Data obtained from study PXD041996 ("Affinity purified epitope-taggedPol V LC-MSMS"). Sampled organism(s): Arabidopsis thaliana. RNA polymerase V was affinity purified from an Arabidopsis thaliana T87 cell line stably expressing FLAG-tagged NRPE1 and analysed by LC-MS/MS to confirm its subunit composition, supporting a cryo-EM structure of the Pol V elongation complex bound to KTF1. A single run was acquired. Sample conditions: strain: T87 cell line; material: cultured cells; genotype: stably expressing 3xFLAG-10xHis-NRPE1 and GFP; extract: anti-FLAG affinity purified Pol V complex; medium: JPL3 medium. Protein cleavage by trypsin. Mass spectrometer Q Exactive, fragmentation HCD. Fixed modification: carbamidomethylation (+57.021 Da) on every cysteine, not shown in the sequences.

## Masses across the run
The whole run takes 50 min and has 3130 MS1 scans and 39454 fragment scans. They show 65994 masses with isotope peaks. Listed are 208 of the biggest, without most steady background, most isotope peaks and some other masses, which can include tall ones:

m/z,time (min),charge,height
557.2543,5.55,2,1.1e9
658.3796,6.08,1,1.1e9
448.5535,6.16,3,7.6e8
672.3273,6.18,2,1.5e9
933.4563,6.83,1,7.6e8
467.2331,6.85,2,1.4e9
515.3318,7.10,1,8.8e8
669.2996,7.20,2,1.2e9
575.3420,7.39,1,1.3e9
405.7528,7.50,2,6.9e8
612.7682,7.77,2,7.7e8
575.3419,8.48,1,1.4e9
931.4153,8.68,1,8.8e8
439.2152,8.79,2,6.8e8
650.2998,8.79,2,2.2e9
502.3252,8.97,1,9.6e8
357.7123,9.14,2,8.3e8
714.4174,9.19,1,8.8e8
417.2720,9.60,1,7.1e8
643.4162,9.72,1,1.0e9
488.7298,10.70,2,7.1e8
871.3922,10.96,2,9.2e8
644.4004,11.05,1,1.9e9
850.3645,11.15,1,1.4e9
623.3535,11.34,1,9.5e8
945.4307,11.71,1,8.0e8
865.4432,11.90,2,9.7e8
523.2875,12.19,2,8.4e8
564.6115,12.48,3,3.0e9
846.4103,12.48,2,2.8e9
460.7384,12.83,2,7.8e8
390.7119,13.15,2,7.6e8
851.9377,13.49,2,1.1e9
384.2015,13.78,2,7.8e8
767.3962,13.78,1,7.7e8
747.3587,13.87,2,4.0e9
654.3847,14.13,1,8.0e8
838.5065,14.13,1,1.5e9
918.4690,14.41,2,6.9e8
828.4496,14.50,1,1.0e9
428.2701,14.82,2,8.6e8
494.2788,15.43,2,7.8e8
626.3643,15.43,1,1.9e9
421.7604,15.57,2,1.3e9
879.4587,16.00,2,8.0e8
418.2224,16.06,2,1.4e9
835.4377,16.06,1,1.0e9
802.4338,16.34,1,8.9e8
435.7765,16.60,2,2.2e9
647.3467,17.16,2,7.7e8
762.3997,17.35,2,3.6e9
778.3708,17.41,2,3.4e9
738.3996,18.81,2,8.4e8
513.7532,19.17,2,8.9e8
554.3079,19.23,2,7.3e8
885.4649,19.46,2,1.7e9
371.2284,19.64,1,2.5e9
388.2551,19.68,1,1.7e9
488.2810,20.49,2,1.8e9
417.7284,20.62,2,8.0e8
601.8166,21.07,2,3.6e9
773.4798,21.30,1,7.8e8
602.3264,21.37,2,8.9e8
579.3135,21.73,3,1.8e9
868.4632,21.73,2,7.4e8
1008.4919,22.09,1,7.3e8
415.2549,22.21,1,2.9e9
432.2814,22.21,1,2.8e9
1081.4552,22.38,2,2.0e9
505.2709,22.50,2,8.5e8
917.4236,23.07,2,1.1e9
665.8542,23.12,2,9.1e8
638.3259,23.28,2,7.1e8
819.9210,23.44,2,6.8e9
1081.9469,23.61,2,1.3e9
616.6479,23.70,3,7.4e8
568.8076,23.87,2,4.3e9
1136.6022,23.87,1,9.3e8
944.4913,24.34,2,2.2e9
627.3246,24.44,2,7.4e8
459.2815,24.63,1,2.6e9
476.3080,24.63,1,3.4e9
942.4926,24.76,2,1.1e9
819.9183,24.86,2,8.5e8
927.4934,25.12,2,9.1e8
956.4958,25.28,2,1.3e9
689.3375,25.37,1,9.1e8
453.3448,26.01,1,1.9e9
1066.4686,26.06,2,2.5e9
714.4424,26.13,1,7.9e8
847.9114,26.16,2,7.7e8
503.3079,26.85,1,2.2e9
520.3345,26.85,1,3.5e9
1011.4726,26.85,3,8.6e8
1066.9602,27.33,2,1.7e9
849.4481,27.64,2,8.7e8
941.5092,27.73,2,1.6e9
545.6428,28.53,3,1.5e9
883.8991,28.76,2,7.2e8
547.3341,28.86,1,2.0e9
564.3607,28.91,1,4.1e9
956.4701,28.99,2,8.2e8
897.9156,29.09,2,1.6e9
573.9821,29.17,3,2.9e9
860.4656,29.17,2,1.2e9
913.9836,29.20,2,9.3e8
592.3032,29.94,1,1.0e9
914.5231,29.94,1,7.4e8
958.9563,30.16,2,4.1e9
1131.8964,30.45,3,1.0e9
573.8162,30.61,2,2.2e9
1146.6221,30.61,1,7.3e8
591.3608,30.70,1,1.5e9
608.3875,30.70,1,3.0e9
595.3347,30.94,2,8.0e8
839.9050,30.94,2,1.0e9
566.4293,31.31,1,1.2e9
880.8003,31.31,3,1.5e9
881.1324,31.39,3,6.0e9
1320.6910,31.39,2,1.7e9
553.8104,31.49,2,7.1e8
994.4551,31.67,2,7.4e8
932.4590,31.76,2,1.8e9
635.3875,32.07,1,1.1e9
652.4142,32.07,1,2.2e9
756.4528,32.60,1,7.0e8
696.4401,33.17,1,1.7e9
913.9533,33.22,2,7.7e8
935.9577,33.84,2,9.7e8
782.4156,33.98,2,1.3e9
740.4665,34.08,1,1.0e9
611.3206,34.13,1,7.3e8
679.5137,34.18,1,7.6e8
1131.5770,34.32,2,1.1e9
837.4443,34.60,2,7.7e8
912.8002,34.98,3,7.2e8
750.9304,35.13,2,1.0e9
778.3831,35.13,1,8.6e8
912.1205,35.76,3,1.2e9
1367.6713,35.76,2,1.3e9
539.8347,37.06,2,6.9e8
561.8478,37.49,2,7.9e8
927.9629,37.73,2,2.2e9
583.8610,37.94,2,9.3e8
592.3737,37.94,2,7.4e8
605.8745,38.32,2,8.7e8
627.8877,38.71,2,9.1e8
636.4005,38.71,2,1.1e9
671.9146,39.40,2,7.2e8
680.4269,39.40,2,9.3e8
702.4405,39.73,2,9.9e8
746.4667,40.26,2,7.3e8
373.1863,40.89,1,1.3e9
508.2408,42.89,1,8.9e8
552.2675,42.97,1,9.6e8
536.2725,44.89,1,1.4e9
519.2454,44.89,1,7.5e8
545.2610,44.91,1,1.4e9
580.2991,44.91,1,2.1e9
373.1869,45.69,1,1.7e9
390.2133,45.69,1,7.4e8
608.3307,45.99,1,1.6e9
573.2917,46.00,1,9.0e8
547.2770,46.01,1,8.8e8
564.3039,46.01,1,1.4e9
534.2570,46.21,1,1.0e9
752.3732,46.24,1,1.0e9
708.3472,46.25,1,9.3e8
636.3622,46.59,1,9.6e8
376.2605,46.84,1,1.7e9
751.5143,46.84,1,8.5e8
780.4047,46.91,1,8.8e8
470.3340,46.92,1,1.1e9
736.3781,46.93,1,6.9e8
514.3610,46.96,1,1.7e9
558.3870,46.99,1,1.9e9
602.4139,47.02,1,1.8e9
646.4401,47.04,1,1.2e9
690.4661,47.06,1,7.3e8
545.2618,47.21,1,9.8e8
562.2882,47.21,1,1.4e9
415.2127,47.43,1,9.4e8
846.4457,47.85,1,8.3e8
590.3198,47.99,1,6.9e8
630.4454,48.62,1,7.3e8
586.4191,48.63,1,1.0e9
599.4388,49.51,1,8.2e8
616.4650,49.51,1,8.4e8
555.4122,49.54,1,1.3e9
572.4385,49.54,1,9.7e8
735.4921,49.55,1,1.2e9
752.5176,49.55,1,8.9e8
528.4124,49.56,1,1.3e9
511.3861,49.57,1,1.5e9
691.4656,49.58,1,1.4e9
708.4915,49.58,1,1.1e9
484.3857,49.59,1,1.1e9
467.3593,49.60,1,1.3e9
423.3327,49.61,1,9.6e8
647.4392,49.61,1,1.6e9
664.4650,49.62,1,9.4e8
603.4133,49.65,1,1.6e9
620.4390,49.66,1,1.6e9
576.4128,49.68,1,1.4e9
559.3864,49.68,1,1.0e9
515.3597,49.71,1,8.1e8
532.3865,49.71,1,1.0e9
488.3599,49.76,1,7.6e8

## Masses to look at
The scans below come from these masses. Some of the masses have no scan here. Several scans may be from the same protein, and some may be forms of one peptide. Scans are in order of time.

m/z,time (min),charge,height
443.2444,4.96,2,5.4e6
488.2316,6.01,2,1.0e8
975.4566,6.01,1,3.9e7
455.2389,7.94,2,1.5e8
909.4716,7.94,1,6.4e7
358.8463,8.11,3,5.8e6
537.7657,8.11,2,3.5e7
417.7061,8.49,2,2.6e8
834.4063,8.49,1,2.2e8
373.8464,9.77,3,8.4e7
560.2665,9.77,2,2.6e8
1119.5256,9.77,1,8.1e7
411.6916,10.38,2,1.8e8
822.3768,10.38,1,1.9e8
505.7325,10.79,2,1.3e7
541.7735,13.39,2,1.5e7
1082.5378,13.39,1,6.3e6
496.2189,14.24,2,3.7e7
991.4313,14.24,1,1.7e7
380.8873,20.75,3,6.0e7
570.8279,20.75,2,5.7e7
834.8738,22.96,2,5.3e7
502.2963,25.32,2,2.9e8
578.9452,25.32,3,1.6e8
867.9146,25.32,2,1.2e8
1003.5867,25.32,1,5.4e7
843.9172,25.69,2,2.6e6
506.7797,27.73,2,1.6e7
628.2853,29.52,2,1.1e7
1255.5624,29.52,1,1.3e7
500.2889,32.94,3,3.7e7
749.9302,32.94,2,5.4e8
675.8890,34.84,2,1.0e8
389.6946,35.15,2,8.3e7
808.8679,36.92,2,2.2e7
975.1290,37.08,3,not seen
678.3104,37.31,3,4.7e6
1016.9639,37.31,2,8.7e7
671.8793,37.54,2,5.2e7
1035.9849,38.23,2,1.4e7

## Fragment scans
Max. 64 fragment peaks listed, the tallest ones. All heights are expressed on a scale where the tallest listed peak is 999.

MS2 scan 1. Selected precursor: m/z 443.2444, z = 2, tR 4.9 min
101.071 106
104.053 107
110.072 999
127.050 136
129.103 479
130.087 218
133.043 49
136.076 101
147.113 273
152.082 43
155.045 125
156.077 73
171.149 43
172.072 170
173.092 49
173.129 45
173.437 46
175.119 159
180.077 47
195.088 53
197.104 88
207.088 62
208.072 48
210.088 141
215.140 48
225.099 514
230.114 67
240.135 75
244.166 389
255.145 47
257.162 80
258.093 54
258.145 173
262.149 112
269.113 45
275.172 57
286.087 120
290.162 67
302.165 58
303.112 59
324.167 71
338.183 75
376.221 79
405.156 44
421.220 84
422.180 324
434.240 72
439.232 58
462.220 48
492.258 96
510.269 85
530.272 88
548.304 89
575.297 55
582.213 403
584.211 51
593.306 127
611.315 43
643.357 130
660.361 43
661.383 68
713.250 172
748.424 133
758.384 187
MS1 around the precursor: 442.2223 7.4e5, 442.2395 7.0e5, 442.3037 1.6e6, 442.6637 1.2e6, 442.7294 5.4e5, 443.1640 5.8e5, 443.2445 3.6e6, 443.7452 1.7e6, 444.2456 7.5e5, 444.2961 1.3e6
Explained peaks: immonium Q 101.07, immonium H 110.07, y1-H2O 129.10, y1-NH3 130.09, y1 147.11, int TA 173.09, a2 197.10, b2-H2O 207.09, int IT 215.14, b2 225.10, int TQ 230.11, y2-H2O 257.16, y2-NH3 258.15, y2 275.17, b3 338.18, y3 376.22, b4-H2O 421.22, parent-H2O²⁺ 434.24, b4 439.23, b5-H2O 492.26, b5 510.27, y5 548.30, b6-H2O 593.31, b6 611.32, y6 661.38, y7 748.42
Candidate peptides: {"HSITATQK": "secure, 99%"}
Protein: Glyceraldehyde-3-phosphate dehydrogenase GAPC2, cytosolic (GAPC2, Q9FX54) (or a close relative)

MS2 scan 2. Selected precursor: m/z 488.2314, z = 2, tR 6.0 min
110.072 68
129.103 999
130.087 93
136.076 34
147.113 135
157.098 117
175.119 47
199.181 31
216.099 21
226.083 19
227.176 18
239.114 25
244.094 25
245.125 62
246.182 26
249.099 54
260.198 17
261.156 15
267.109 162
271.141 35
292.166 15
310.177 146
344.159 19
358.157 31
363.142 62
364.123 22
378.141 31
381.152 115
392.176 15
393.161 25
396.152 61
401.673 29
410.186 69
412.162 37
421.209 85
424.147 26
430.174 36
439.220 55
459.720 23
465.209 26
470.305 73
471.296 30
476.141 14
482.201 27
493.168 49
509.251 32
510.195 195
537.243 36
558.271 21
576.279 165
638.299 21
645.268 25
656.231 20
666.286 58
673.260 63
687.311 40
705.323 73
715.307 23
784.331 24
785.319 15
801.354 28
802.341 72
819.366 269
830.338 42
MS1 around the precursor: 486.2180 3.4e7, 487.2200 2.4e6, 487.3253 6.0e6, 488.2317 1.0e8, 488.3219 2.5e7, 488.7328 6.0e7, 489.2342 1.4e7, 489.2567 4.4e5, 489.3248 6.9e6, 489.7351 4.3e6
Explained peaks: immonium H 110.07, a2 129.10, y1-NH3 130.09, immonium Y 136.08, y1 147.11, b2 157.10, int NE-CO 216.10, int NE-H2O 226.08, int EH-CO 239.11, int NE 244.09, int EH-H2O 249.10, int EH 267.11, b3 271.14, y2-H2O 292.17, y2 310.18, y5-H2O²⁺ 344.16, int NEH-H2O 363.14, int EHE-H2O 378.14, int NEH 381.15, int EHE 396.15, y6-NH3²⁺ 401.67, y6²⁺ 410.19, int HEY-H2O 412.16, y3-H2O 421.21, int HEY 430.17, y3 439.22, y7²⁺ 459.72, a5 509.25, int NEHE 510.20, b5 537.24, y4-H2O 558.27, y4 576.28, b6 666.29, y5-H2O 687.31, y5 705.32, y6-H2O 801.35, y6-NH3 802.34, y6 819.37
Candidate peptides: {"GVNEHEYK": "secure, 99%"}
Protein: Glyceraldehyde-3-phosphate dehydrogenase GAPC2, cytosolic (GAPC2, Q9FX54) (or a close relative)

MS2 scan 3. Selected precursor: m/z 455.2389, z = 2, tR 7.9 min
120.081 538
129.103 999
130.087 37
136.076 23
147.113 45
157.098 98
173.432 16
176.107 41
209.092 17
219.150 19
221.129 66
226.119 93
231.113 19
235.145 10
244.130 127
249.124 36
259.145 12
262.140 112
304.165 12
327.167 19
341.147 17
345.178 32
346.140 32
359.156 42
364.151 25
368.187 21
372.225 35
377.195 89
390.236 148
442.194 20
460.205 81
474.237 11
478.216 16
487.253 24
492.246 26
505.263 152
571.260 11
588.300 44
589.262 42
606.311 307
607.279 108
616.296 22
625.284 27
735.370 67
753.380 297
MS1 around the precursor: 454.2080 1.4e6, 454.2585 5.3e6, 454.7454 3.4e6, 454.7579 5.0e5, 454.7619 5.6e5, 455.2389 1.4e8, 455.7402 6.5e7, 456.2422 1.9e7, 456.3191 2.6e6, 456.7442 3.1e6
Explained peaks: immonium F 120.08, a2 129.10, y1-NH3 130.09, y1 147.11, b2 157.10, int FT-CO 221.13, int FT-H2O 231.11, y2-H2O 244.13, int FT 249.12, y2 262.14, b3 304.17, int TDK-H2O 327.17, int TDK 345.18, int FTD-H2O 346.14, int DKD 359.16, int FTD 364.15, y6-H2O²⁺ 368.19, y3-H2O 372.23, y6²⁺ 377.20, y3 390.24, int TDKD 460.21, y4-H2O 487.25, int FTDK 492.25, y4 505.26, y5-H2O 588.30, y5 606.31, y6-H2O 735.37, y6 753.38
Candidate peptides: {"GVFTDKDK": "secure, 99%"}
Protein: Glyceraldehyde-3-phosphate dehydrogenase GAPC2, cytosolic (GAPC2, Q9FX54) (or a close relative)

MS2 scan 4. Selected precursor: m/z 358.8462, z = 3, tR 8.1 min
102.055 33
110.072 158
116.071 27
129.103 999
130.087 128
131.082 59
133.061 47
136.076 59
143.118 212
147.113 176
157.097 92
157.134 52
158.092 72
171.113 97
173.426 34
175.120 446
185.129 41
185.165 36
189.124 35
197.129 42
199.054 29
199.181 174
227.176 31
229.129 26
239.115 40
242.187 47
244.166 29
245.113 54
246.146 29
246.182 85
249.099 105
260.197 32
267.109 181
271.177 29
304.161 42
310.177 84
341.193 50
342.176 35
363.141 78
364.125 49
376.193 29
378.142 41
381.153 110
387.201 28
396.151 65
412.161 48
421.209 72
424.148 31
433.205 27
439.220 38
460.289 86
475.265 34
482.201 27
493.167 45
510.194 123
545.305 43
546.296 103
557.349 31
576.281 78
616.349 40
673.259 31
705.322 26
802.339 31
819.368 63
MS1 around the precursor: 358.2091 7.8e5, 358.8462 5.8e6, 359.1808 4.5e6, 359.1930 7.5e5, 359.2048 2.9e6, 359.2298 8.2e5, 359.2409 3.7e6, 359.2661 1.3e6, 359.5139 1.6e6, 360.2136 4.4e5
Relative to scan 2, this peptide measures about 99.07 Da heavier. Recurring here: that scan's y1, y2, y3, y4, y5 and y6.
Explained peaks: immonium E 102.06, immonium H 110.07, a2 129.10, y1-NH3 130.09, immonium Y 136.08, y1 147.11, b2 157.10, y2 310.18, int NEH-H2O 363.14, int EHE-H2O 378.14, int NEH 381.15, int EHE 396.15, y3-H2O 421.21, y3 439.22, int NEHE 510.19, y4 576.28, y5 705.32, y6-NH3 802.34, y6 819.37
Candidate peptides: {"VGVNEHEYK": "secure, 99%"}
Protein: Glyceraldehyde-3-phosphate dehydrogenase GAPC2, cytosolic (GAPC2, Q9FX54) (or a close relative)

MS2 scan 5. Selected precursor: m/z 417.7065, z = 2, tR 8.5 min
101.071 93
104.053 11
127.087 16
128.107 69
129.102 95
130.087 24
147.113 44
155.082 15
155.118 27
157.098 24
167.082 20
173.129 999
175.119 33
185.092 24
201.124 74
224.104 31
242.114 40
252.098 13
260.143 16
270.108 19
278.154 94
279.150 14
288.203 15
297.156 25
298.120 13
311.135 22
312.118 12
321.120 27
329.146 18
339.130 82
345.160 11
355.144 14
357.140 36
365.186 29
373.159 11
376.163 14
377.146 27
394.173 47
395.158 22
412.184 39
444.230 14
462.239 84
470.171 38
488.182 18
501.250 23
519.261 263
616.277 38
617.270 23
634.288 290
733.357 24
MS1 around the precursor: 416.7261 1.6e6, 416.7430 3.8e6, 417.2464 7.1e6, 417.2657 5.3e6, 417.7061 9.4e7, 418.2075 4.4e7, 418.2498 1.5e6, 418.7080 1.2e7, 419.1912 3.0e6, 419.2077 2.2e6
Explained peaks: immonium M 104.05, int GP-CO 127.09, y1-H2O 129.10, y1-NH3 130.09, y1 147.11, int GP 155.08, int PS-CO 157.10, int PS-H2O 167.08, a2 173.13, int PS 185.09, b2 201.12, int GPS-H2O 224.10, int GPS 242.11, y2-H2O 260.14, int DGP 270.11, y2 278.15, int DGPS 357.14, y3 365.19, y4-H2O 444.23, y4 462.24, y5-H2O 501.25, y5 519.26, y6-H2O 616.28, y6 634.29, y7 733.36
Candidate peptides: {"TVDGPSMK": "secure, 99%"}
Protein: Glyceraldehyde-3-phosphate dehydrogenase GAPC2, cytosolic (GAPC2, Q9FX54) (or a close relative)

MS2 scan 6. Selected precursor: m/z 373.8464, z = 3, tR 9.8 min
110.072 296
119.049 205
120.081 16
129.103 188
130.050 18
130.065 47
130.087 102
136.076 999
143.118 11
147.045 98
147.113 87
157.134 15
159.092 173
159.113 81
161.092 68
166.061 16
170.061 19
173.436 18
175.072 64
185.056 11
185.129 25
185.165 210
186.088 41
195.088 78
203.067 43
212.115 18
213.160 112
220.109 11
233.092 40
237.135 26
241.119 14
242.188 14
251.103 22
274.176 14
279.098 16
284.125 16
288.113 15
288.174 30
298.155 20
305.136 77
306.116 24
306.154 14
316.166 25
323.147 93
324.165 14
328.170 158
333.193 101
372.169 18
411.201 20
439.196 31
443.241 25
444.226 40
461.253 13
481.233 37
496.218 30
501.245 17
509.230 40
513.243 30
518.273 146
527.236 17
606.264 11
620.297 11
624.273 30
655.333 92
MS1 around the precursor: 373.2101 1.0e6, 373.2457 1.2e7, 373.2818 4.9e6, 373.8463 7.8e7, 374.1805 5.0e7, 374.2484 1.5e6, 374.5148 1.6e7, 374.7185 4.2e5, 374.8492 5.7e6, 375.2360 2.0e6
Explained peaks: immonium H 110.07, y1-H2O 129.10, y1-NH3 130.09, immonium Y 136.08, y1 147.11, immonium W 159.09, int DS-CO 175.07, int DS-H2O 185.06, int GQ 186.09, int HG 195.09, int DS 203.07, int VH 237.14, a2 251.10, b2 279.10, int SVH-H2O 306.15, y2-NH3 316.17, int HGQ 323.15, int SVH 324.17, y5²⁺ 328.17, y2 333.19, int GQW 372.17, int DSVH 439.20, y3-H2O 443.24, y3-NH3 444.23, y3 461.25, y4-NH3 501.25, int HGQW 509.23, y4 518.27, y5 655.33
Candidate peptides: {"YDSVHGQWK": "secure, 99%"}
Protein: Glyceraldehyde-3-phosphate dehydrogenase GAPC2, cytosolic (GAPC2, Q9FX54) (or a close relative)

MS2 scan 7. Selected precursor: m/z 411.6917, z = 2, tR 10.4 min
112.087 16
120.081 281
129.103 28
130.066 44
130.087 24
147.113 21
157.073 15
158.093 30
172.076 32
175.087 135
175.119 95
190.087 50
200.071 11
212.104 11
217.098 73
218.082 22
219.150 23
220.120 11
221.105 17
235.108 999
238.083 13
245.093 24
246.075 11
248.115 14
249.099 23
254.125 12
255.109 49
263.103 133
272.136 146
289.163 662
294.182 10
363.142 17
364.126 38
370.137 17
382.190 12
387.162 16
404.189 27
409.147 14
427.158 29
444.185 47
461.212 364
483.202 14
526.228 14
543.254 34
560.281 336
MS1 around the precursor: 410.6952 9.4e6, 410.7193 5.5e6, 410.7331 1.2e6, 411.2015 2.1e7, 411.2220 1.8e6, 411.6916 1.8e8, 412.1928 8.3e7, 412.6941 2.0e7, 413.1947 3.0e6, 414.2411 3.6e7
Explained peaks: immonium R-NH3 112.09, immonium F 120.08, y1-NH3 158.09, y1 175.12, a2 235.11, b2-H2O 245.09, b2 263.10, y2-NH3 272.14, y2 289.16, y3-NH3 387.16, y3 404.19, y4-NH3 444.19, y4 461.21, y5-NH3 543.25, y5 560.28
Candidate peptides: {"DFVGDNR": "secure, 99%"}
Protein: Glyceraldehyde-3-phosphate dehydrogenase GAPC2, cytosolic (GAPC2, Q9FX54) (or a close relative)

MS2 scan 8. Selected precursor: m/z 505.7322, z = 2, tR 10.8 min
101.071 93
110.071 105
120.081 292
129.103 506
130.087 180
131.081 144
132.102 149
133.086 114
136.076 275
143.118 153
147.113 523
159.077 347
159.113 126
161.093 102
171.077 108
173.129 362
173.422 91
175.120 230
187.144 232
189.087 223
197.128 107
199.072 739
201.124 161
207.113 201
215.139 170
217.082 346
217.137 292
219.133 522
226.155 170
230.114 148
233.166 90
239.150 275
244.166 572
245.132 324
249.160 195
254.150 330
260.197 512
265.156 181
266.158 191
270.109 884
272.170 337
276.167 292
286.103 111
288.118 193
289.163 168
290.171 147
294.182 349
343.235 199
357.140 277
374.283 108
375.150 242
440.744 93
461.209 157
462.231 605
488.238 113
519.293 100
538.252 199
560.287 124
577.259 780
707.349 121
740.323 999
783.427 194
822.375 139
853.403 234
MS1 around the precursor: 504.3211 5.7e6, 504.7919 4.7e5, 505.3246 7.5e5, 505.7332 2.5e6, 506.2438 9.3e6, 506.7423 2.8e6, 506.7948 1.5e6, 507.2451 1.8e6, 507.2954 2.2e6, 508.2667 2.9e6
Relative to scan 7, the neutral mass is about 188.08 Da heavier. Shared peaks include scan 7's y1, y2 and y4.
Explained peaks: immonium F 120.08, a2 161.09, b2-H2O 171.08, y1 175.12, b2 189.09, b3-H2O 286.10, y2 289.16, y4 461.21, y6 707.35, y7 822.38
Candidate peptides: {"STDFVGDNR": "probable, 90%"}
Protein: Glyceraldehyde-3-phosphate dehydrogenase GAPC2, cytosolic (GAPC2, Q9FX54) (or a close relative)

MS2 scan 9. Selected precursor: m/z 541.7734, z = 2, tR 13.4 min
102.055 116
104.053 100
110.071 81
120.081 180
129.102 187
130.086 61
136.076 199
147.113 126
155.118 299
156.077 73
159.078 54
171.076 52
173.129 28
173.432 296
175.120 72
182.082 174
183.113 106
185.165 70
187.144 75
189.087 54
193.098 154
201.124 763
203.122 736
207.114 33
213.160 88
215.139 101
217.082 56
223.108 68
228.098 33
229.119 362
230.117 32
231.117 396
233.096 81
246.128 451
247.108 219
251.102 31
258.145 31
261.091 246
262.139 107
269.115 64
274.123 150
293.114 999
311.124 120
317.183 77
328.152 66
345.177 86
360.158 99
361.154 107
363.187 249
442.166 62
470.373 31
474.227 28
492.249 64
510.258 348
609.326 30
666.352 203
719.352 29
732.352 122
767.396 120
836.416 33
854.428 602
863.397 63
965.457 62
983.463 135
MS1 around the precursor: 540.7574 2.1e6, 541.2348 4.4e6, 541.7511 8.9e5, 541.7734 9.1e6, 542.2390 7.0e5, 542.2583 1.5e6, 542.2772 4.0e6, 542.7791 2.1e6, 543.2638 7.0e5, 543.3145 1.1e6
Explained peaks: immonium E 102.06, immonium F 120.08, y1-H2O 129.10, y1-NH3 130.09, y1 147.11, a2 201.12, b2 229.12, int TGV 258.15, y2 262.14, y3-H2O 345.18, y3 363.19, b5 474.23, y4-H2O 492.25, y4 510.26, y5 609.33, y6 666.35, y7 767.40, y8-H2O 836.42, y8 854.43, y9-H2O 965.46, y9 983.46
Candidate peptides: {"VESTGVFTDK": "secure, 99%"}
Protein: Glyceraldehyde-3-phosphate dehydrogenase GAPC2, cytosolic (GAPC2, Q9FX54) (or a close relative)

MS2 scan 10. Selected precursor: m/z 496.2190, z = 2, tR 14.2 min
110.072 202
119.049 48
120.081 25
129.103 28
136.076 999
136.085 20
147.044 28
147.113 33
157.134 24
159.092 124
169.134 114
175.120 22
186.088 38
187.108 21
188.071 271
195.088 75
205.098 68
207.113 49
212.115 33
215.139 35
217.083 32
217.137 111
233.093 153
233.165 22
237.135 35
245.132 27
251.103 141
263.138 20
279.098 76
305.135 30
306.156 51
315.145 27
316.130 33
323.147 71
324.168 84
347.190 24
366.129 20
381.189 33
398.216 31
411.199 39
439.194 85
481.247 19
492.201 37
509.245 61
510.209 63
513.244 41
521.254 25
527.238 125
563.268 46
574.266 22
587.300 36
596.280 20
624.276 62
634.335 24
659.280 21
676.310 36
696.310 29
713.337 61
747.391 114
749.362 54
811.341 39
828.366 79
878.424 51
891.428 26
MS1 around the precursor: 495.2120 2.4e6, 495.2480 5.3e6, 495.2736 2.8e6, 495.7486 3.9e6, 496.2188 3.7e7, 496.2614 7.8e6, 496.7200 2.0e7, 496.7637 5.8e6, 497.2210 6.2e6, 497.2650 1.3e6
Compared with scan 6, this peptide measures about 128.09 Da lighter. Shared peaks include that scan's b2. Shifted by that mass: that scan's y2 to 205.10 (y1 here), y5 to 527.24 (y4 here).
Explained peaks: immonium H 110.07, immonium Y 136.08, immonium W 159.09, int GQ 186.09, int SV 187.11, int HG 195.09, y1 205.10, int VH 237.14, a2 251.10, b2 279.10, int SVH-H2O 306.16, y2-H2O 315.15, y2-NH3 316.13, int HGQ 323.15, int SVH 324.17, b3 366.13, int SVHG 381.19, int DSVH 439.19, y4-NH3 510.21, y4 527.24, b6 659.28, y6-NH3 696.31, y6 713.34, y7-NH3 811.34, y7 828.37
Candidate peptides: {"YDSVHGQW": "secure, 99%"}
Protein: Glyceraldehyde-3-phosphate dehydrogenase GAPC2, cytosolic (GAPC2, Q9FX54) (or a close relative)

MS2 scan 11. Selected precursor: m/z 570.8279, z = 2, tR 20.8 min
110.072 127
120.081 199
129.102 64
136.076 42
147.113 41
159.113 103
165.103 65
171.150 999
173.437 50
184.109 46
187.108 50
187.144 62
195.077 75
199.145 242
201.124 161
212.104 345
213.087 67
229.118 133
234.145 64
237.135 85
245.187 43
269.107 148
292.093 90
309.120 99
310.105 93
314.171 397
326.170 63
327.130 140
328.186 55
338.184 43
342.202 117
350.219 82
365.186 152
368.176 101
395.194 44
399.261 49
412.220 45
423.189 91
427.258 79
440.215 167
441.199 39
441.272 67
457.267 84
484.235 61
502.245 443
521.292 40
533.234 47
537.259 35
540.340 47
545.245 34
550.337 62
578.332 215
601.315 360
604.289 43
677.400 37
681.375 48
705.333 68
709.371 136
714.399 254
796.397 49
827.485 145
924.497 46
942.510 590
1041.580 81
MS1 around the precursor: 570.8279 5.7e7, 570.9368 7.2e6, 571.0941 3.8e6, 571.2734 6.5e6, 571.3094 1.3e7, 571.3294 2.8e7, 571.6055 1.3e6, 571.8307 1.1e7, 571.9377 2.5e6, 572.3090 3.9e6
Explained peaks: immonium H 110.07, y1-H2O 129.10, y1 147.11, a2 171.15, b2 199.15, int DL-CO 201.12, int DL 229.12, y2 234.15, int VH 237.14, int HM 269.11, b3 314.17, int VDL 328.19, int DLI 342.20, int IVH 350.22, y3 365.19, int VHM 368.18, a4 399.26, b4 427.26, int VDLI 441.27, y4-H2O 484.24, y4 502.25, y9²⁺ 521.29, b5 540.34, y5 601.32, y6 714.40, y7 827.49, y8-H2O 924.50, y8 942.51, y9 1041.58
Candidate peptides: {"VVDLIVHMSK": "secure, 99%"}
Protein: Glyceraldehyde-3-phosphate dehydrogenase GAPC2, cytosolic (GAPC2, Q9FX54) (or a close relative)

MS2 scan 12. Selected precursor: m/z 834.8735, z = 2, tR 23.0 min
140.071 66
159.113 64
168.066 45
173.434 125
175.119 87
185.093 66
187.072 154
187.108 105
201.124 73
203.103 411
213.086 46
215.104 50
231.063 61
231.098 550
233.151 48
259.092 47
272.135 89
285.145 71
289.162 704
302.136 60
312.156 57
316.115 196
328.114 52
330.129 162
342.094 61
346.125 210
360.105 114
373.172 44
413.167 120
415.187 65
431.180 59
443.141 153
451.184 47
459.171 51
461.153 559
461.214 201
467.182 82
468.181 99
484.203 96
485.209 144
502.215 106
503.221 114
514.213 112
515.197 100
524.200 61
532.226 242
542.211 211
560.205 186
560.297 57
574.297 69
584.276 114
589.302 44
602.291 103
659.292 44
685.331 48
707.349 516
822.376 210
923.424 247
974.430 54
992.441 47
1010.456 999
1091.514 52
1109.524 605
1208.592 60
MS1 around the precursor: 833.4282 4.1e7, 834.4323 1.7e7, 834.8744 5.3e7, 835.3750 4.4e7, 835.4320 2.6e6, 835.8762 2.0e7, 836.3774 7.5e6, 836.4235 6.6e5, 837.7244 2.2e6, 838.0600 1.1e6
Compared with scan 8, this peptide measures about 658.28 Da heavier. Recurring here: that scan's y1, y2, y4, y6 and y7.
Explained peaks: int VS-CO 159.11, y1 175.12, int VS 187.11, a2 203.10, b2-H2O 213.09, int DV 215.10, int DD 231.06, b2 231.10, y2-NH3 272.14, y2 289.16, b3-H2O 328.11, int DDV 330.13, int EDD-H2O 342.09, b3 346.13, int EDD 360.11, b4-H2O 443.14, int STDF 451.18, int EDDV 459.17, b4 461.15, y4 461.21, b5-H2O 542.21, b6 659.29, y6 707.35, y7 822.38, y8 923.42, y9-H2O 992.44, y9 1010.46, y10-H2O 1091.51, y10 1109.52, y11 1208.59
Candidate peptides: {"TEDDVVSTDFVGDNR": "secure, 99%"}
Protein: Glyceraldehyde-3-phosphate dehydrogenase GAPC2, cytosolic (GAPC2, Q9FX54) (or a close relative)

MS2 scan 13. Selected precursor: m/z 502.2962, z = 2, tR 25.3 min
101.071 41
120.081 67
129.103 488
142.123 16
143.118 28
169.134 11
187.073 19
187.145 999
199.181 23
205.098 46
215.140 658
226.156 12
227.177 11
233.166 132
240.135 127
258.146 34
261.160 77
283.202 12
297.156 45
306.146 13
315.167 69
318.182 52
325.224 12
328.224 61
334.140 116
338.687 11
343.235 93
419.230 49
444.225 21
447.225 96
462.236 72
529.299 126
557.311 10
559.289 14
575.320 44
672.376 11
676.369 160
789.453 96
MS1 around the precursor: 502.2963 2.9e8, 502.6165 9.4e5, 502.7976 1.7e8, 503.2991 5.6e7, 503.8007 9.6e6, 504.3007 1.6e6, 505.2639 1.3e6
Explained peaks: immonium F 120.08, int GE 187.07, a2 187.15, int LL-CO 199.18, int FG 205.10, b2 215.14, int KP 226.16, int LL 227.18, int LF-CO 233.17, int EK-H2O 240.14, int EK 258.15, int LF 261.16, int GEK-H2O 297.16, int GEK 315.17, int LFG 318.18, y3-H2O 325.22, b3 328.22, int FGE 334.14, y6²⁺ 338.69, y3 343.24, int LFGE 447.23, int FGEK 462.24, y5 529.30, y6 676.37, b7 789.45
Candidate peptides: {"TLLFGEKPV": "secure, 98%"}
Protein: Glyceraldehyde-3-phosphate dehydrogenase GAPC2, cytosolic (GAPC2, Q9FX54) (or a close relative)

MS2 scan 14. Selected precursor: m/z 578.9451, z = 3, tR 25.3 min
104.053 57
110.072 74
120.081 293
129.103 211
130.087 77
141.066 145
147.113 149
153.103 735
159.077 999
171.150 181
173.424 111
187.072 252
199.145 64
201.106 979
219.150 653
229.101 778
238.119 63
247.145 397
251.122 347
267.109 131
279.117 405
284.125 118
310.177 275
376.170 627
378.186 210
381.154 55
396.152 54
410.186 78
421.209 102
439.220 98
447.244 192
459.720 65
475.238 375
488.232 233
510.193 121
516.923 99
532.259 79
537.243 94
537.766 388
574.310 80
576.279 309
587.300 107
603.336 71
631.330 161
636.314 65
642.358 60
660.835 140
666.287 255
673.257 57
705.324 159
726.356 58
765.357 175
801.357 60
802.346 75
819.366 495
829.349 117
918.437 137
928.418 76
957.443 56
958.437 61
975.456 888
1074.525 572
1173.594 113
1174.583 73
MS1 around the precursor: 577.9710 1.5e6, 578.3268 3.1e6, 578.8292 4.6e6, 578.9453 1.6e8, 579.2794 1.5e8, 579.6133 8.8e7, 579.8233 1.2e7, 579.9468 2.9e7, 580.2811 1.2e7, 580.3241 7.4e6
Against scan 4, the neutral mass is about 660.30 Da heavier. The peaks in common include that scan's y1, y2, y3, y4, y5 and y6.
Explained peaks: immonium M 104.05, immonium H 110.07, immonium F 120.08, y1-H2O 129.10, y1-NH3 130.09, y1 147.11, a2 159.08, int VV-CO 171.15, b2 187.07, int VV 199.15, int PM-CO 201.11, int FV-CO 219.15, int PM 229.10, int FV 247.15, int MF-CO 251.12, int EH 267.11, int MF 279.12, b3 284.13, y2 310.18, int PMF 376.17, int MFV 378.19, int NEH 381.15, int EHE 396.15, y6²⁺ 410.19, y3-H2O 421.21, y3 439.22, y7²⁺ 459.72, int PMFV 475.24, y8²⁺ 488.23, int NEHE 510.19, y13³⁺ 516.92, y9²⁺ 537.77, int PMFVV 574.31, y4 576.28, y10²⁺ 587.30, int PMFVVG 631.33, y11²⁺ 660.84, y5 705.32, y12²⁺ 726.36, y6-H2O 801.36, y6-NH3 802.35, y6 819.37, y7 918.44, y8-H2O 957.44, y8-NH3 958.44, y8 975.46, y9 1074.53, y10 1173.59
Candidate peptides: {"DAPMFVVGVNEHEYK": "secure, 99%"}
Protein: Glyceraldehyde-3-phosphate dehydrogenase GAPC2, cytosolic (GAPC2, Q9FX54) (or a close relative)

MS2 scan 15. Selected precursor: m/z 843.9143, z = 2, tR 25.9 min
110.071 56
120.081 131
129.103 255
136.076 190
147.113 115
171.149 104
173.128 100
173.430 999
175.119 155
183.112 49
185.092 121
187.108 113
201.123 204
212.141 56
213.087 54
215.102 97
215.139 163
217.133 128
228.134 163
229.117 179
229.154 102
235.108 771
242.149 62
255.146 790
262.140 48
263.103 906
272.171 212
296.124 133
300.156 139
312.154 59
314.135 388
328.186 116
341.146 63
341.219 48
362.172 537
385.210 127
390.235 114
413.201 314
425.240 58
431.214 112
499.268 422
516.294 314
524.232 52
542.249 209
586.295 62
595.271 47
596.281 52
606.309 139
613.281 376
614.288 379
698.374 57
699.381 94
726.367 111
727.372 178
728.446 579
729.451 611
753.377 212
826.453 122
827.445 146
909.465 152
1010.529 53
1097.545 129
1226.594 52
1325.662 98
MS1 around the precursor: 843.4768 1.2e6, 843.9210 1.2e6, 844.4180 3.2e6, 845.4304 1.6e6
Against scan 3, this peptide measures about 777.35 Da heavier. The peaks in common include scan 3's y1, y2, y3, y5 and y6.
Explained peaks: immonium F 120.08, y1-H2O 129.10, y1 147.11, a2 235.11, y2 262.14, b2 263.10, int VVE 328.19, b3 362.17, y3 390.24, y5 606.31, y6 753.38, y8 909.47, y10 1097.55, y11 1226.59, y12 1325.66
Candidate peptides: {"DFVVESTGVFTDKDK": "secure, 99%"}
Protein: Glyceraldehyde-3-phosphate dehydrogenase GAPC2, cytosolic (GAPC2, Q9FX54)

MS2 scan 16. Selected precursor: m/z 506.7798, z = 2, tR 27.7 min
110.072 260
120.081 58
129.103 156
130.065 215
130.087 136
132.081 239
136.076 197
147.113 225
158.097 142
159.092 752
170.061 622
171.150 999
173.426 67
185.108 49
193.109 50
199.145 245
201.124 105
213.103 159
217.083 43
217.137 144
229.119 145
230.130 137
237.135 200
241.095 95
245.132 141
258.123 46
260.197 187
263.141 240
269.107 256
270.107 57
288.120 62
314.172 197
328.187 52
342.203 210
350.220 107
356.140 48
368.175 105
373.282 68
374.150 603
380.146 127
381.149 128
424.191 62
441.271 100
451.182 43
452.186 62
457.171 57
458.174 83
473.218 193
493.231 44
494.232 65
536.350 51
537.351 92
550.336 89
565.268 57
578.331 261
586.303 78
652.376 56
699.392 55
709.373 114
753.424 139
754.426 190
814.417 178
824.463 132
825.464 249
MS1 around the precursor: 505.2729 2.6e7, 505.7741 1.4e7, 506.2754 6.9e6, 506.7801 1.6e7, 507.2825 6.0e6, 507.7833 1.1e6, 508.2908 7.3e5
Relative to scan 11, this peptide measures about 128.10 Da lighter. Shared peaks include scan 11's b2 and b3. Shifted by that mass: scan 11's y4 to 374.15 (y3 here), y5 to 473.22 (y4 here), y6 to 586.30 (y5 here), y7 to 699.39 (y6 here), y8 to 814.42 (y7 here).
Explained peaks: immonium H 110.07, a2 171.15, b2 199.15, b3 314.17, int VDL 328.19, int DLI 342.20, int IVH 350.22, y3-H2O 356.14, int VHM 368.18, y3 374.15, int VDLI 441.27, y4 473.22, y5 586.30, y6 699.39, y7 814.42
Candidate peptides: {"VVDLIVHMS": "secure, 99%"}
Protein: Glyceraldehyde-3-phosphate dehydrogenase GAPC2, cytosolic (GAPC2, Q9FX54) (or a close relative)

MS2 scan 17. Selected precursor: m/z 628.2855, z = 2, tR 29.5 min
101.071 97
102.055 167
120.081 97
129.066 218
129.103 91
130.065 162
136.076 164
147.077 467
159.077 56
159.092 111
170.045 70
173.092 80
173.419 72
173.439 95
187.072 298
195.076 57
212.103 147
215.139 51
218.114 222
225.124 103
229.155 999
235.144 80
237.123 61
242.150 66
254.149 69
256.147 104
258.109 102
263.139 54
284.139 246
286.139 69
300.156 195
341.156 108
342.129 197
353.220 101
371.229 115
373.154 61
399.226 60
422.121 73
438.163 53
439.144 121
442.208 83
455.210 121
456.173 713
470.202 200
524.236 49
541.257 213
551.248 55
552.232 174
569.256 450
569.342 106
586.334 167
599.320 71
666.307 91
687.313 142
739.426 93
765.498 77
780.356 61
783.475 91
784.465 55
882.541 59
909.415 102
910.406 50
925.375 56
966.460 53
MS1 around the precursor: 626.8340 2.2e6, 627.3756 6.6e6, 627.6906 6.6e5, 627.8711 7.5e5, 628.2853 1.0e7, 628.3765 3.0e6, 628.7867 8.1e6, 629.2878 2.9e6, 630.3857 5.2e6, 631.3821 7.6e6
Explained peaks: immonium E 102.06, y2-H2O 129.07, y2 147.08, immonium W 159.09, b2-NH3 195.08, b2 212.10, y3 218.11, int GEA 258.11, int PED 342.13, int WGE 373.15, b4-H2O 438.16, b4-NH3 439.14, b4 456.17, int PWGE 470.20, b5-H2O 551.25, b5-NH3 552.23, b5 569.26, b6 666.31, y7 687.31, b8 909.42
Candidate peptides: {"NPEDIPWGEAGA": "secure, 99%"}
Protein: Glyceraldehyde-3-phosphate dehydrogenase GAPC2, cytosolic (GAPC2, Q9FX54)

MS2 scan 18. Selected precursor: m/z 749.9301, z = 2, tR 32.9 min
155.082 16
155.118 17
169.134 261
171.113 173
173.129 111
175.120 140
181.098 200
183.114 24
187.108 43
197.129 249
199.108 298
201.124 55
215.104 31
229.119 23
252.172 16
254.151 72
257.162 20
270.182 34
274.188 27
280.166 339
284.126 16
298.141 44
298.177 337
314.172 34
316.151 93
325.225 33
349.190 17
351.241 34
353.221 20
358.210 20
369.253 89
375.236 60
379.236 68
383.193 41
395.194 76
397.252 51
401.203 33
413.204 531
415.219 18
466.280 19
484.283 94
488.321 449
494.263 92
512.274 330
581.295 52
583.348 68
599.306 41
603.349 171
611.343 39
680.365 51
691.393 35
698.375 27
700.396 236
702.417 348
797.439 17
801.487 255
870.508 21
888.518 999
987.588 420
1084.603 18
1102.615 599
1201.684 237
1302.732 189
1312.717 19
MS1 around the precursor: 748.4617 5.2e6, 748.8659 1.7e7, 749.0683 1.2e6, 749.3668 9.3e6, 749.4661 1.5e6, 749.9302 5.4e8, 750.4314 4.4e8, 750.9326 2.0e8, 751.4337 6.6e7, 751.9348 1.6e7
Explained peaks: a2 169.13, int PT-CO 171.11, int TV-CO 173.13, y1 175.12, int PT-H2O 181.10, int TV-H2O 183.11, int VS 187.11, b2 197.13, int PT 199.11, int TV 201.12, int VD 215.10, int DL 229.12, y2-NH3 257.16, a3 270.18, y2 274.19, b3-H2O 280.17, int TVD-H2O 298.14, b3 298.18, int VDV 314.17, int TVD 316.15, y3-NH3 358.21, y3 375.24, b4-H2O 379.24, int VDVS 401.20, int PTVD 413.20, int TVDV 415.22, y4 488.32, b5-H2O 494.26, b5 512.27, a6 583.35, int PTVDVS 599.31, y5 603.35, b6 611.34, b7-H2O 680.37, y13-H2O²⁺ 691.39, b7 698.38, y13²⁺ 700.40, y6 702.42, b8 797.44, y7 801.49, y8-H2O 870.51, y8 888.52, y9 987.59, y10-H2O 1084.60, y10 1102.62, y11 1201.68, y12 1302.73
Candidate peptides: {"VPTVDVSVVDLTVR": "secure, 99%"}
Protein: Glyceraldehyde-3-phosphate dehydrogenase GAPC2, cytosolic (GAPC2, Q9FX54) (or a close relative)

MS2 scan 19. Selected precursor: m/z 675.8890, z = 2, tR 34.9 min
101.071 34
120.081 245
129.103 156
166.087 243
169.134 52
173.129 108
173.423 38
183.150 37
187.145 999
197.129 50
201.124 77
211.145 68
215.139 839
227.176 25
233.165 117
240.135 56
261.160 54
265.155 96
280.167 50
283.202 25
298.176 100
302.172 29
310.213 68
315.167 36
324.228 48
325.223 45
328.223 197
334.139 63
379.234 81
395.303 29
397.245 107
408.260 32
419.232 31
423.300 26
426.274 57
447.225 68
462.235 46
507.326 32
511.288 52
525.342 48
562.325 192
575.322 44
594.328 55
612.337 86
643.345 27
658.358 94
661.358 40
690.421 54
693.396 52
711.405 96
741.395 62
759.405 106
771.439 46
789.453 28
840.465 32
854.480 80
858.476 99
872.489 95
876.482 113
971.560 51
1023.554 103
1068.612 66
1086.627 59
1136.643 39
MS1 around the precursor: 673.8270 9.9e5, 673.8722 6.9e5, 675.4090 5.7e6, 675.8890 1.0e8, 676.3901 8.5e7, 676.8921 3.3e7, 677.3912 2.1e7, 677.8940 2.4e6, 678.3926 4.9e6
Against scan 13, this peptide measures about 347.19 Da heavier. The peaks in common include scan 13's b2, b3 and b7. Shifted by that mass: scan 13's y3 to 690.42 (y6 here), y5 to 876.48 (y8 here), y6 to 1023.55 (y9 here).
Explained peaks: immonium F 120.08, y1 166.09, int VT-CO 173.13, a2 187.15, b2-H2O 197.13, int VT 201.12, b2 215.14, int LL 227.18, int LF-CO 233.17, int LF 261.16, y2 265.16, int PVT-H2O 280.17, int PVT 298.18, b3-H2O 310.21, int GEK 315.17, int KPV 325.22, b3 328.22, int FGE 334.14, int PVTV 397.25, int KPVT 426.27, int LFGE 447.23, int FGEK 462.24, y5 562.33, b6-H2O 643.35, b6 661.36, y6 690.42, b7-H2O 771.44, b7 789.45, y8-H2O 858.48, y8 876.48, y9 1023.55, b10-H2O 1068.61, b10 1086.63, y10 1136.64
Candidate peptides: {"TLLFGEKPVTVF": "secure, 99%"}
Protein: Glyceraldehyde-3-phosphate dehydrogenase GAPC2, cytosolic (GAPC2, Q9FX54) (or a close relative)

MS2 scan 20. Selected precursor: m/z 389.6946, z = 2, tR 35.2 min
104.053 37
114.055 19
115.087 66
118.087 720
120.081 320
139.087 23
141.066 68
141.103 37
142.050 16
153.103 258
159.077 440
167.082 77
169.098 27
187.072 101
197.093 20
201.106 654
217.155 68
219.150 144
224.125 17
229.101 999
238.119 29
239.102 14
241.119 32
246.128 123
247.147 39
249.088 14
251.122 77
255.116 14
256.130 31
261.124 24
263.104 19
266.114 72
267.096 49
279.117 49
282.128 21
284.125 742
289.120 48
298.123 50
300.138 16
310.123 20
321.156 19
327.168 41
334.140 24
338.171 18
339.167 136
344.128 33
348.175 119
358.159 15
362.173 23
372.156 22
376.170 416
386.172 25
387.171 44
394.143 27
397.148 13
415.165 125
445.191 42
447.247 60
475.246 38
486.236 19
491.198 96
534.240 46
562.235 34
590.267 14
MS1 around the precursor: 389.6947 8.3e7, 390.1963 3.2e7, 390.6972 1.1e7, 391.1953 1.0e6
Against scan 14, this peptide measures about 956.44 Da lighter. Shared peaks include scan 14's b2 and b3. Shifted by that mass: scan 14's y9 to 118.09 (y1 here), y10 to 217.16 (y2 here).
Explained peaks: immonium M 104.05, y1 118.09, immonium F 120.08, a2 159.08, b2 187.07, y2 217.16, a3 256.13, b3-H2O 266.11, b3 284.13, int APM 300.14, int PMF 376.17, a4 387.17, b4 415.17, a5 534.24, b5 562.24
Candidate peptides: {"DAPMFVV": "probable, 95%"}
Protein: Glyceraldehyde-3-phosphate dehydrogenase GAPC2, cytosolic (GAPC2, Q9FX54) (or a close relative)

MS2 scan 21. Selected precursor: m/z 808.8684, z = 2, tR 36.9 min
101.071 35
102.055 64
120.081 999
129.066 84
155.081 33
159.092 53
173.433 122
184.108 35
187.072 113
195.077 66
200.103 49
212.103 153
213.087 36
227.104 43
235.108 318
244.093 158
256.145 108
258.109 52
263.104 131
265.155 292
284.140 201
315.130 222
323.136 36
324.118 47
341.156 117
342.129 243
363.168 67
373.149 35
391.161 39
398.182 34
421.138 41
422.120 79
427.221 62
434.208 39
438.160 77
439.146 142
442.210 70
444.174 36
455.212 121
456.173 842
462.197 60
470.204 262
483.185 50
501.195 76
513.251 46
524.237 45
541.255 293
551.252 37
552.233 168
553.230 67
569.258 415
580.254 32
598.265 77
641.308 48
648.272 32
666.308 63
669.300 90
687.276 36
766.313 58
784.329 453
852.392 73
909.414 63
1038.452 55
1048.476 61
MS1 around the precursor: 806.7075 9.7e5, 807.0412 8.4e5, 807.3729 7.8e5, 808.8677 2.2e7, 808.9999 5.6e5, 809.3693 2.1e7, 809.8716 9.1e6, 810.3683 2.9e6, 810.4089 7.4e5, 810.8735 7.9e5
Compared with scan 17, this peptide measures about 361.17 Da heavier. Recurring here: scan 17's b2, b4, b5, b6 and b8. Moved by the same mass: that scan's y7 to 1048.48 (y10 here).
Explained peaks: int AG-CO 101.07, immonium E 102.06, immonium F 120.08, int AG 129.07, immonium W 159.09, a2 184.11, int GE 187.07, b2-NH3 195.08, int AGA 200.10, b2 212.10, int PE 227.10, int DF-CO 235.11, int GAD 244.09, int PW-CO 256.15, int GEA 258.11, int DF 263.10, y2 265.16, int PW 284.14, int GEAG 315.13, b3-H2O 323.14, b3-NH3 324.12, int PED 342.13, int WGE 373.15, int GADF 391.16, b4-H2O 438.16, b4-NH3 439.15, int PEDI 455.21, b4 456.17, int PWGE 470.20, b5-H2O 551.25, b5-NH3 552.23, b5 569.26, int PWGEAG 598.27, b6 666.31, b7 852.39, b8 909.41, b9 1038.45, y10 1048.48
Candidate peptides: {"NPEDIPWGEAGADFV": "secure, 99%"}
Protein: Glyceraldehyde-3-phosphate dehydrogenase GAPC2, cytosolic (GAPC2, Q9FX54)

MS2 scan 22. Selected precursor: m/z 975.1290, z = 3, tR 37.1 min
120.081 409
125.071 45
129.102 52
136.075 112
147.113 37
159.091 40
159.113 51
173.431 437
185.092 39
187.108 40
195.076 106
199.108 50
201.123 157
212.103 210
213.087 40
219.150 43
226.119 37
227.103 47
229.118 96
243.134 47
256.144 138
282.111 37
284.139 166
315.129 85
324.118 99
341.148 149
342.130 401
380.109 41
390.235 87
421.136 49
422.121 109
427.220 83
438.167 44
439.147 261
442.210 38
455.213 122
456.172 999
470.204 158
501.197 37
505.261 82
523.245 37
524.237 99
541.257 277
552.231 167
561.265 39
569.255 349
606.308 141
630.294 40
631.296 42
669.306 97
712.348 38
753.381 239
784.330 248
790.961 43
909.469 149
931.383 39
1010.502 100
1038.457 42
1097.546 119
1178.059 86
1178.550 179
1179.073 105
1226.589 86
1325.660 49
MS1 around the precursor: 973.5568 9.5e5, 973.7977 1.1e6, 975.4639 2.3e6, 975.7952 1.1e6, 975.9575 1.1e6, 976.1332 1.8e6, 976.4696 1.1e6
Relative to scan 15, the neutral mass is about 1236.55 Da heavier. The peaks in common include that scan's y1, y3, y5, y6, y8, y10, y11 and y12.
Explained peaks: immonium F 120.08, y1-H2O 129.10, y1 147.11, immonium W 159.09, y3-NH3²⁺ 187.11, b2-NH3 195.08, int PE-CO 199.11, int DI-CO 201.12, b2 212.10, int PE 227.10, int DI 229.12, int PW-CO 256.14, int PW 284.14, int GEAG 315.13, b3-NH3 324.12, b3 341.15, int PED 342.13, y3 390.24, b4-H2O 438.17, b4-NH3 439.15, int PEDI 455.21, b4 456.17, int PWGE 470.20, y4 505.26, b5-NH3 552.23, b5 569.26, y5 606.31, y6 753.38, y8 909.47, b9 1038.46, y10 1097.55, y22²⁺ 1178.06, y22²⁺ M+1 1178.55, y11 1226.59, y12 1325.66
Candidate peptides: {"NPEDIPWGEAGADFVVESTGVFTDKDK": "secure, 99%"}
Protein: Glyceraldehyde-3-phosphate dehydrogenase GAPC2, cytosolic (GAPC2, Q9FX54)

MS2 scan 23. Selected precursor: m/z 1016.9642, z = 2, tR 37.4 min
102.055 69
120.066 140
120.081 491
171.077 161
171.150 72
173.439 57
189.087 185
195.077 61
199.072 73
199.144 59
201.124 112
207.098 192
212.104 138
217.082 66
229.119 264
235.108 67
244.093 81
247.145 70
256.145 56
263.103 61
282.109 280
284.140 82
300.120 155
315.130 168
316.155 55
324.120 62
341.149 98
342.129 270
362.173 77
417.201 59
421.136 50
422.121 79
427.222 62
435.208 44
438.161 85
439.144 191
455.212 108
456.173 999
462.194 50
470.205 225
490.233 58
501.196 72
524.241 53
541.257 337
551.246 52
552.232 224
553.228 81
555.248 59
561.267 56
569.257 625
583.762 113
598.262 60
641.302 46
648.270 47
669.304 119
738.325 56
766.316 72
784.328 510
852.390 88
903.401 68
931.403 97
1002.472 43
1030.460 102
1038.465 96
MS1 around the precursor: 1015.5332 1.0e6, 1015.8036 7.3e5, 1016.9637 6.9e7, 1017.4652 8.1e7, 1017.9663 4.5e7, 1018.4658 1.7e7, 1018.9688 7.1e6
Against scan 21, this peptide measures about 416.19 Da heavier. Recurring here: that scan's b2, b4, b5, b7 and b9.
Explained peaks: y1-H2O 102.06, y1 120.07, immonium F 120.08, int VV-CO 171.15, y2-H2O 189.09, b2-NH3 195.08, int ES-H2O 199.07, int VV 199.14, int DI-CO 201.12, y2 207.10, b2 212.10, int ES 217.08, int DI 229.12, int DF-CO 235.11, int GAD 244.09, int FV 247.15, int PW-CO 256.15, int DF 263.10, int PW 284.14, int GEAG 315.13, b3-NH3 324.12, b3 341.15, int PED 342.13, int DFV 362.17, y4-H2O 417.20, y4 435.21, b4-H2O 438.16, b4-NH3 439.14, int PEDI 455.21, b4 456.17, int PWGE 470.21, b5-H2O 551.25, b5-NH3 552.23, b5 569.26, int PWGEAG 598.26, b7 852.39, b9 1038.47
Candidate peptides: {"NPEDIPWGEAGADFVVEST": "secure, 99%"}
Protein: Glyceraldehyde-3-phosphate dehydrogenase GAPC2, cytosolic (GAPC2, Q9FX54)

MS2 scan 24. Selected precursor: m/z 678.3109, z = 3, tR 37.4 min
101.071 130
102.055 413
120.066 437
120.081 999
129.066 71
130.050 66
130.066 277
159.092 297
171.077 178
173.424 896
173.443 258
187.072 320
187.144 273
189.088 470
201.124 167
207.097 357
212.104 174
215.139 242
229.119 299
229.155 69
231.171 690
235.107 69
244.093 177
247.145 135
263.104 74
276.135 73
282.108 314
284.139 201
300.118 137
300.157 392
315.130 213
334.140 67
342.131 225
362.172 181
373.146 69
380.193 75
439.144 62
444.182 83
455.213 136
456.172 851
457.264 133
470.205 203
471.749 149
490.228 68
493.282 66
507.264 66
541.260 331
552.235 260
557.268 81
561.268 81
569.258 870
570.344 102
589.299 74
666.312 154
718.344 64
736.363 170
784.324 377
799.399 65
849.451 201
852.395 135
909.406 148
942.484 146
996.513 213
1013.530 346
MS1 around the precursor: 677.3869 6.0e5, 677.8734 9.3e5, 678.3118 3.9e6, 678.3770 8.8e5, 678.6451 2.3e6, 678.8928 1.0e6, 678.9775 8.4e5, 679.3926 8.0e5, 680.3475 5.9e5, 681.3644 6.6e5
Same neutral mass as scan 23, at another charge and at about the same time. Shared peaks include that scan's b2, b4, b5, b7, y1 and y2.
Explained peaks: y1-H2O 102.06, y1 120.07, immonium F 120.08, immonium W 159.09, y2-H2O 189.09, y2 207.10, b2 212.10, int GAD 244.09, int GEAG 315.13, int ADF 334.14, int PED 342.13, int DFV 362.17, b4-NH3 439.14, int PEDI 455.21, b4 456.17, int PWGE 470.21, a5 541.26, b5-NH3 552.24, b5 569.26, b6 666.31, b7 852.40, b8 909.41
Candidate peptides: {"NPEDIPWGEAGADFVVEST": "probable, 90%"}
Protein: Glyceraldehyde-3-phosphate dehydrogenase GAPC2, cytosolic (GAPC2, Q9FX54)

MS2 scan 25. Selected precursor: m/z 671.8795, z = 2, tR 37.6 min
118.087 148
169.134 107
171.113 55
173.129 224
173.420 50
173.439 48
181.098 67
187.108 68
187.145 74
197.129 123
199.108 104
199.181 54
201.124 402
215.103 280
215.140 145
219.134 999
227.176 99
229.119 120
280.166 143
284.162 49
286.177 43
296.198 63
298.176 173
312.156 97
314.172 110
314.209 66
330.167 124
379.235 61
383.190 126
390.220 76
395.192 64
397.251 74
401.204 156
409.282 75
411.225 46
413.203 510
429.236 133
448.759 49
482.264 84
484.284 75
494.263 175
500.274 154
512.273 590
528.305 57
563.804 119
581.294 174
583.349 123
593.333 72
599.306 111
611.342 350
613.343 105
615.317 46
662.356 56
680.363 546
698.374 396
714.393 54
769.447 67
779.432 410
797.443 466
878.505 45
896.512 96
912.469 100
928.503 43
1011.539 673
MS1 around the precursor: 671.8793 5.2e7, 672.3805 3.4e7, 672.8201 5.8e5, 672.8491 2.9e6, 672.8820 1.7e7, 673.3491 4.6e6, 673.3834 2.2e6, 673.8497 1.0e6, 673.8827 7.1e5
Compared with scan 18, the neutral mass is about 156.10 Da lighter. Recurring here: scan 18's b2, b3, b5, b6, b7 and b8. Shifted by that mass: that scan's y2 to 118.09 (y1 here), y3 to 219.13 (y2 here).
Explained peaks: y1 118.09, a2 169.13, int PT-CO 171.11, int PT-H2O 181.10, int VS 187.11, int LT-CO 187.15, b2 197.13, int PT 199.11, y2-H2O 201.12, int VD 215.10, int LT 215.14, y2 219.13, int DL 229.12, b3-H2O 280.17, int VSV 286.18, b3 298.18, int DLT-H2O 312.16, int VDV 314.17, y3-H2O 314.21, int DLT 330.17, b4-H2O 379.24, int VDVS 401.20, int PTVD 413.20, y4-H2O 429.24, b5-H2O 494.26, b5 512.27, y5-H2O 528.31, a6 583.35, b6-H2O 593.33, int PTVDVS 599.31, b6 611.34, b7-H2O 680.36, b7 698.37, a8 769.45, b8-H2O 779.43, b8 797.44, b9-H2O 878.51, b9 896.51, y9-H2O 928.50, b10 1011.54
Candidate peptides: {"VPTVDVSVVDLTV": "probable, 95%", "PVTVDVSVVDLTV": "outside chance, 5%"}
The order of two neighbouring residues is in doubt.
Protein: Glyceraldehyde-3-phosphate dehydrogenase GAPC2, cytosolic (GAPC2, Q9FX54) (or a close relative)

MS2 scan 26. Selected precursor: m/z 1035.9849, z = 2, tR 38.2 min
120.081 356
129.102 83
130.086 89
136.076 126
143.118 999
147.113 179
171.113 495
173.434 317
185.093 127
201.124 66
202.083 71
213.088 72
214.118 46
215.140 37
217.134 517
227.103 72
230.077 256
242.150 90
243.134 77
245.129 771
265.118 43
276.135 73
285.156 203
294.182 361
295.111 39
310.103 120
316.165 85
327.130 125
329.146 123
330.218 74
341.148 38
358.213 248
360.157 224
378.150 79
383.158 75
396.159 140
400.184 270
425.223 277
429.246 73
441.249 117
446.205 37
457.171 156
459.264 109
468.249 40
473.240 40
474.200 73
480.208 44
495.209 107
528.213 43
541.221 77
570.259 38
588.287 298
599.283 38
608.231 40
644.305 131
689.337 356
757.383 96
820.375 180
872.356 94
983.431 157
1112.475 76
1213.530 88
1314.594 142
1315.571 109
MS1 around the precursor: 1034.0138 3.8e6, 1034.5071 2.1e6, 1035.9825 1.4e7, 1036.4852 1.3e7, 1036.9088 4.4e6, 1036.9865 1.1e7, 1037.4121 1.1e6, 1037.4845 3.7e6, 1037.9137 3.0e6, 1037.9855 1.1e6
Explained peaks: immonium F 120.08, y1-H2O 129.10, y1-NH3 130.09, immonium Y 136.08, a2 143.12, y1 147.11, b2 171.11, int DP-CO 185.09, int ND-CO 202.08, int DP 213.09, int VN 214.12, int IT 215.14, int PF-CO 217.13, int ND 230.08, int PF 245.13, int TY 265.12, b3 285.16, y2 294.18, int YM 295.11, int NDP 327.13, int VND 329.15, int PFI 358.21, int DPF 360.16, int YMT-H2O 378.15, b4-NH3 383.16, int YMT 396.16, b4 400.18, y3 425.22, int PFIT 459.26, int DPFI 473.24, int NDPF 474.20, b5-NH3 480.21, int TTEY 495.21, y4 588.29, b6 644.31, y5 689.34, b7 757.38, y6 820.38, y7 983.43, y8 1112.48, y9 1213.53
Candidate peptides: {"AVNDPFITTEYMTYMFK": "secure, 99%"}
Protein: Glyceraldehyde-3-phosphate dehydrogenase GAPC2, cytosolic (GAPC2, Q9FX54) (or a close relative)

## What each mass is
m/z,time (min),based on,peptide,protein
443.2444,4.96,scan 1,HSITATQK,GAPC2 (or a close relative)
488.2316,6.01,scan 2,GVNEHEYK,GAPC2 (or a close relative)
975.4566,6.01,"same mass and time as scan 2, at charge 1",GVNEHEYK,GAPC2 (or a close relative)
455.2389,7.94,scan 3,GVFTDKDK,GAPC2 (or a close relative)
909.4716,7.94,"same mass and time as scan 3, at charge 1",GVFTDKDK,GAPC2 (or a close relative)
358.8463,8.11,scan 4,VGVNEHEYK,GAPC2 (or a close relative)
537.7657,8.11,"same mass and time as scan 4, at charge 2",VGVNEHEYK,GAPC2 (or a close relative)
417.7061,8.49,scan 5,TVDGPSMK,GAPC2 (or a close relative)
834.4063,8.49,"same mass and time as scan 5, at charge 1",TVDGPSMK,GAPC2 (or a close relative)
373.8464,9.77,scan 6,YDSVHGQWK,GAPC2 (or a close relative)
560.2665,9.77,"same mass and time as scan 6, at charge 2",YDSVHGQWK,GAPC2 (or a close relative)
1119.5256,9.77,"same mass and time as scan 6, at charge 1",YDSVHGQWK,GAPC2 (or a close relative)
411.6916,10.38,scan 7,DFVGDNR,GAPC2 (or a close relative)
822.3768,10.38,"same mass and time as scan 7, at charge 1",DFVGDNR,GAPC2 (or a close relative)
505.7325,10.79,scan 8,STDFVGDNR,GAPC2 (or a close relative)
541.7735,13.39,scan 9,VESTGVFTDK,GAPC2 (or a close relative)
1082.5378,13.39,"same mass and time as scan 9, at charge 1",VESTGVFTDK,GAPC2 (or a close relative)
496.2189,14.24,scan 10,YDSVHGQW,GAPC2 (or a close relative)
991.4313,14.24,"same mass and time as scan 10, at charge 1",YDSVHGQW,GAPC2 (or a close relative)
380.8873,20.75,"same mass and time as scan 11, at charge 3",VVDLIVHMSK,GAPC2 (or a close relative)
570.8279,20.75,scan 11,VVDLIVHMSK,GAPC2 (or a close relative)
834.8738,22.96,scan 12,TEDDVVSTDFVGDNR,GAPC2 (or a close relative)
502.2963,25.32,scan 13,TLLFGEKPV,GAPC2 (or a close relative)
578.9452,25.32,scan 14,DAPMFVVGVNEHEYK,GAPC2 (or a close relative)
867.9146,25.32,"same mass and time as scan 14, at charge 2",DAPMFVVGVNEHEYK,GAPC2 (or a close relative)
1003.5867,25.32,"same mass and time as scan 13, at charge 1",TLLFGEKPV,GAPC2 (or a close relative)
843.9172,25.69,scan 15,DFVVESTGVFTDKDK,GAPC2
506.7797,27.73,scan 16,VVDLIVHMS,GAPC2 (or a close relative)
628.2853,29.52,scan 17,NPEDIPWGEAGA,GAPC2
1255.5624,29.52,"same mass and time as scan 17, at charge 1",NPEDIPWGEAGA,GAPC2
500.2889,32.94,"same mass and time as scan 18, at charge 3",VPTVDVSVVDLTVR,GAPC2 (or a close relative)
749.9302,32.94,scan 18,VPTVDVSVVDLTVR,GAPC2 (or a close relative)
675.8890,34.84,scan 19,TLLFGEKPVTVF,GAPC2 (or a close relative)
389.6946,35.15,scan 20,DAPMFVV,GAPC2 (or a close relative)
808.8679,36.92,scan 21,NPEDIPWGEAGADFV,GAPC2
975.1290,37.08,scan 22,NPEDIPWGEAGADFVVESTGVFTDKDK,GAPC2
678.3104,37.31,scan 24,NPEDIPWGEAGADFVVEST,GAPC2
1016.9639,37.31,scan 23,NPEDIPWGEAGADFVVEST,GAPC2
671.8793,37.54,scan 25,VPTVDVSVVDLTV,GAPC2 (or a close relative)
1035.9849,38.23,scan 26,AVNDPFITTEYMTYMFK,GAPC2 (or a close relative)

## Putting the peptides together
- Scans 1, 2, 3, 4, 5, 6, 7, 8, 9, 10, 11, 12, 13, 14, 15, 16, 17, 18, 19, 20, 21, 22, 23, 24, 25 and 26: 25 peptides of Glyceraldehyde-3-phosphate dehydrogenase GAPC2, cytosolic (GAPC2, Q9FX54). These scans cover residues 34-59, 70-81, 85-111, 131-145, 183-198, 239-252, 281-295 and 328-337 of its 338 residues. 20 of the peptides could also come from a close relative.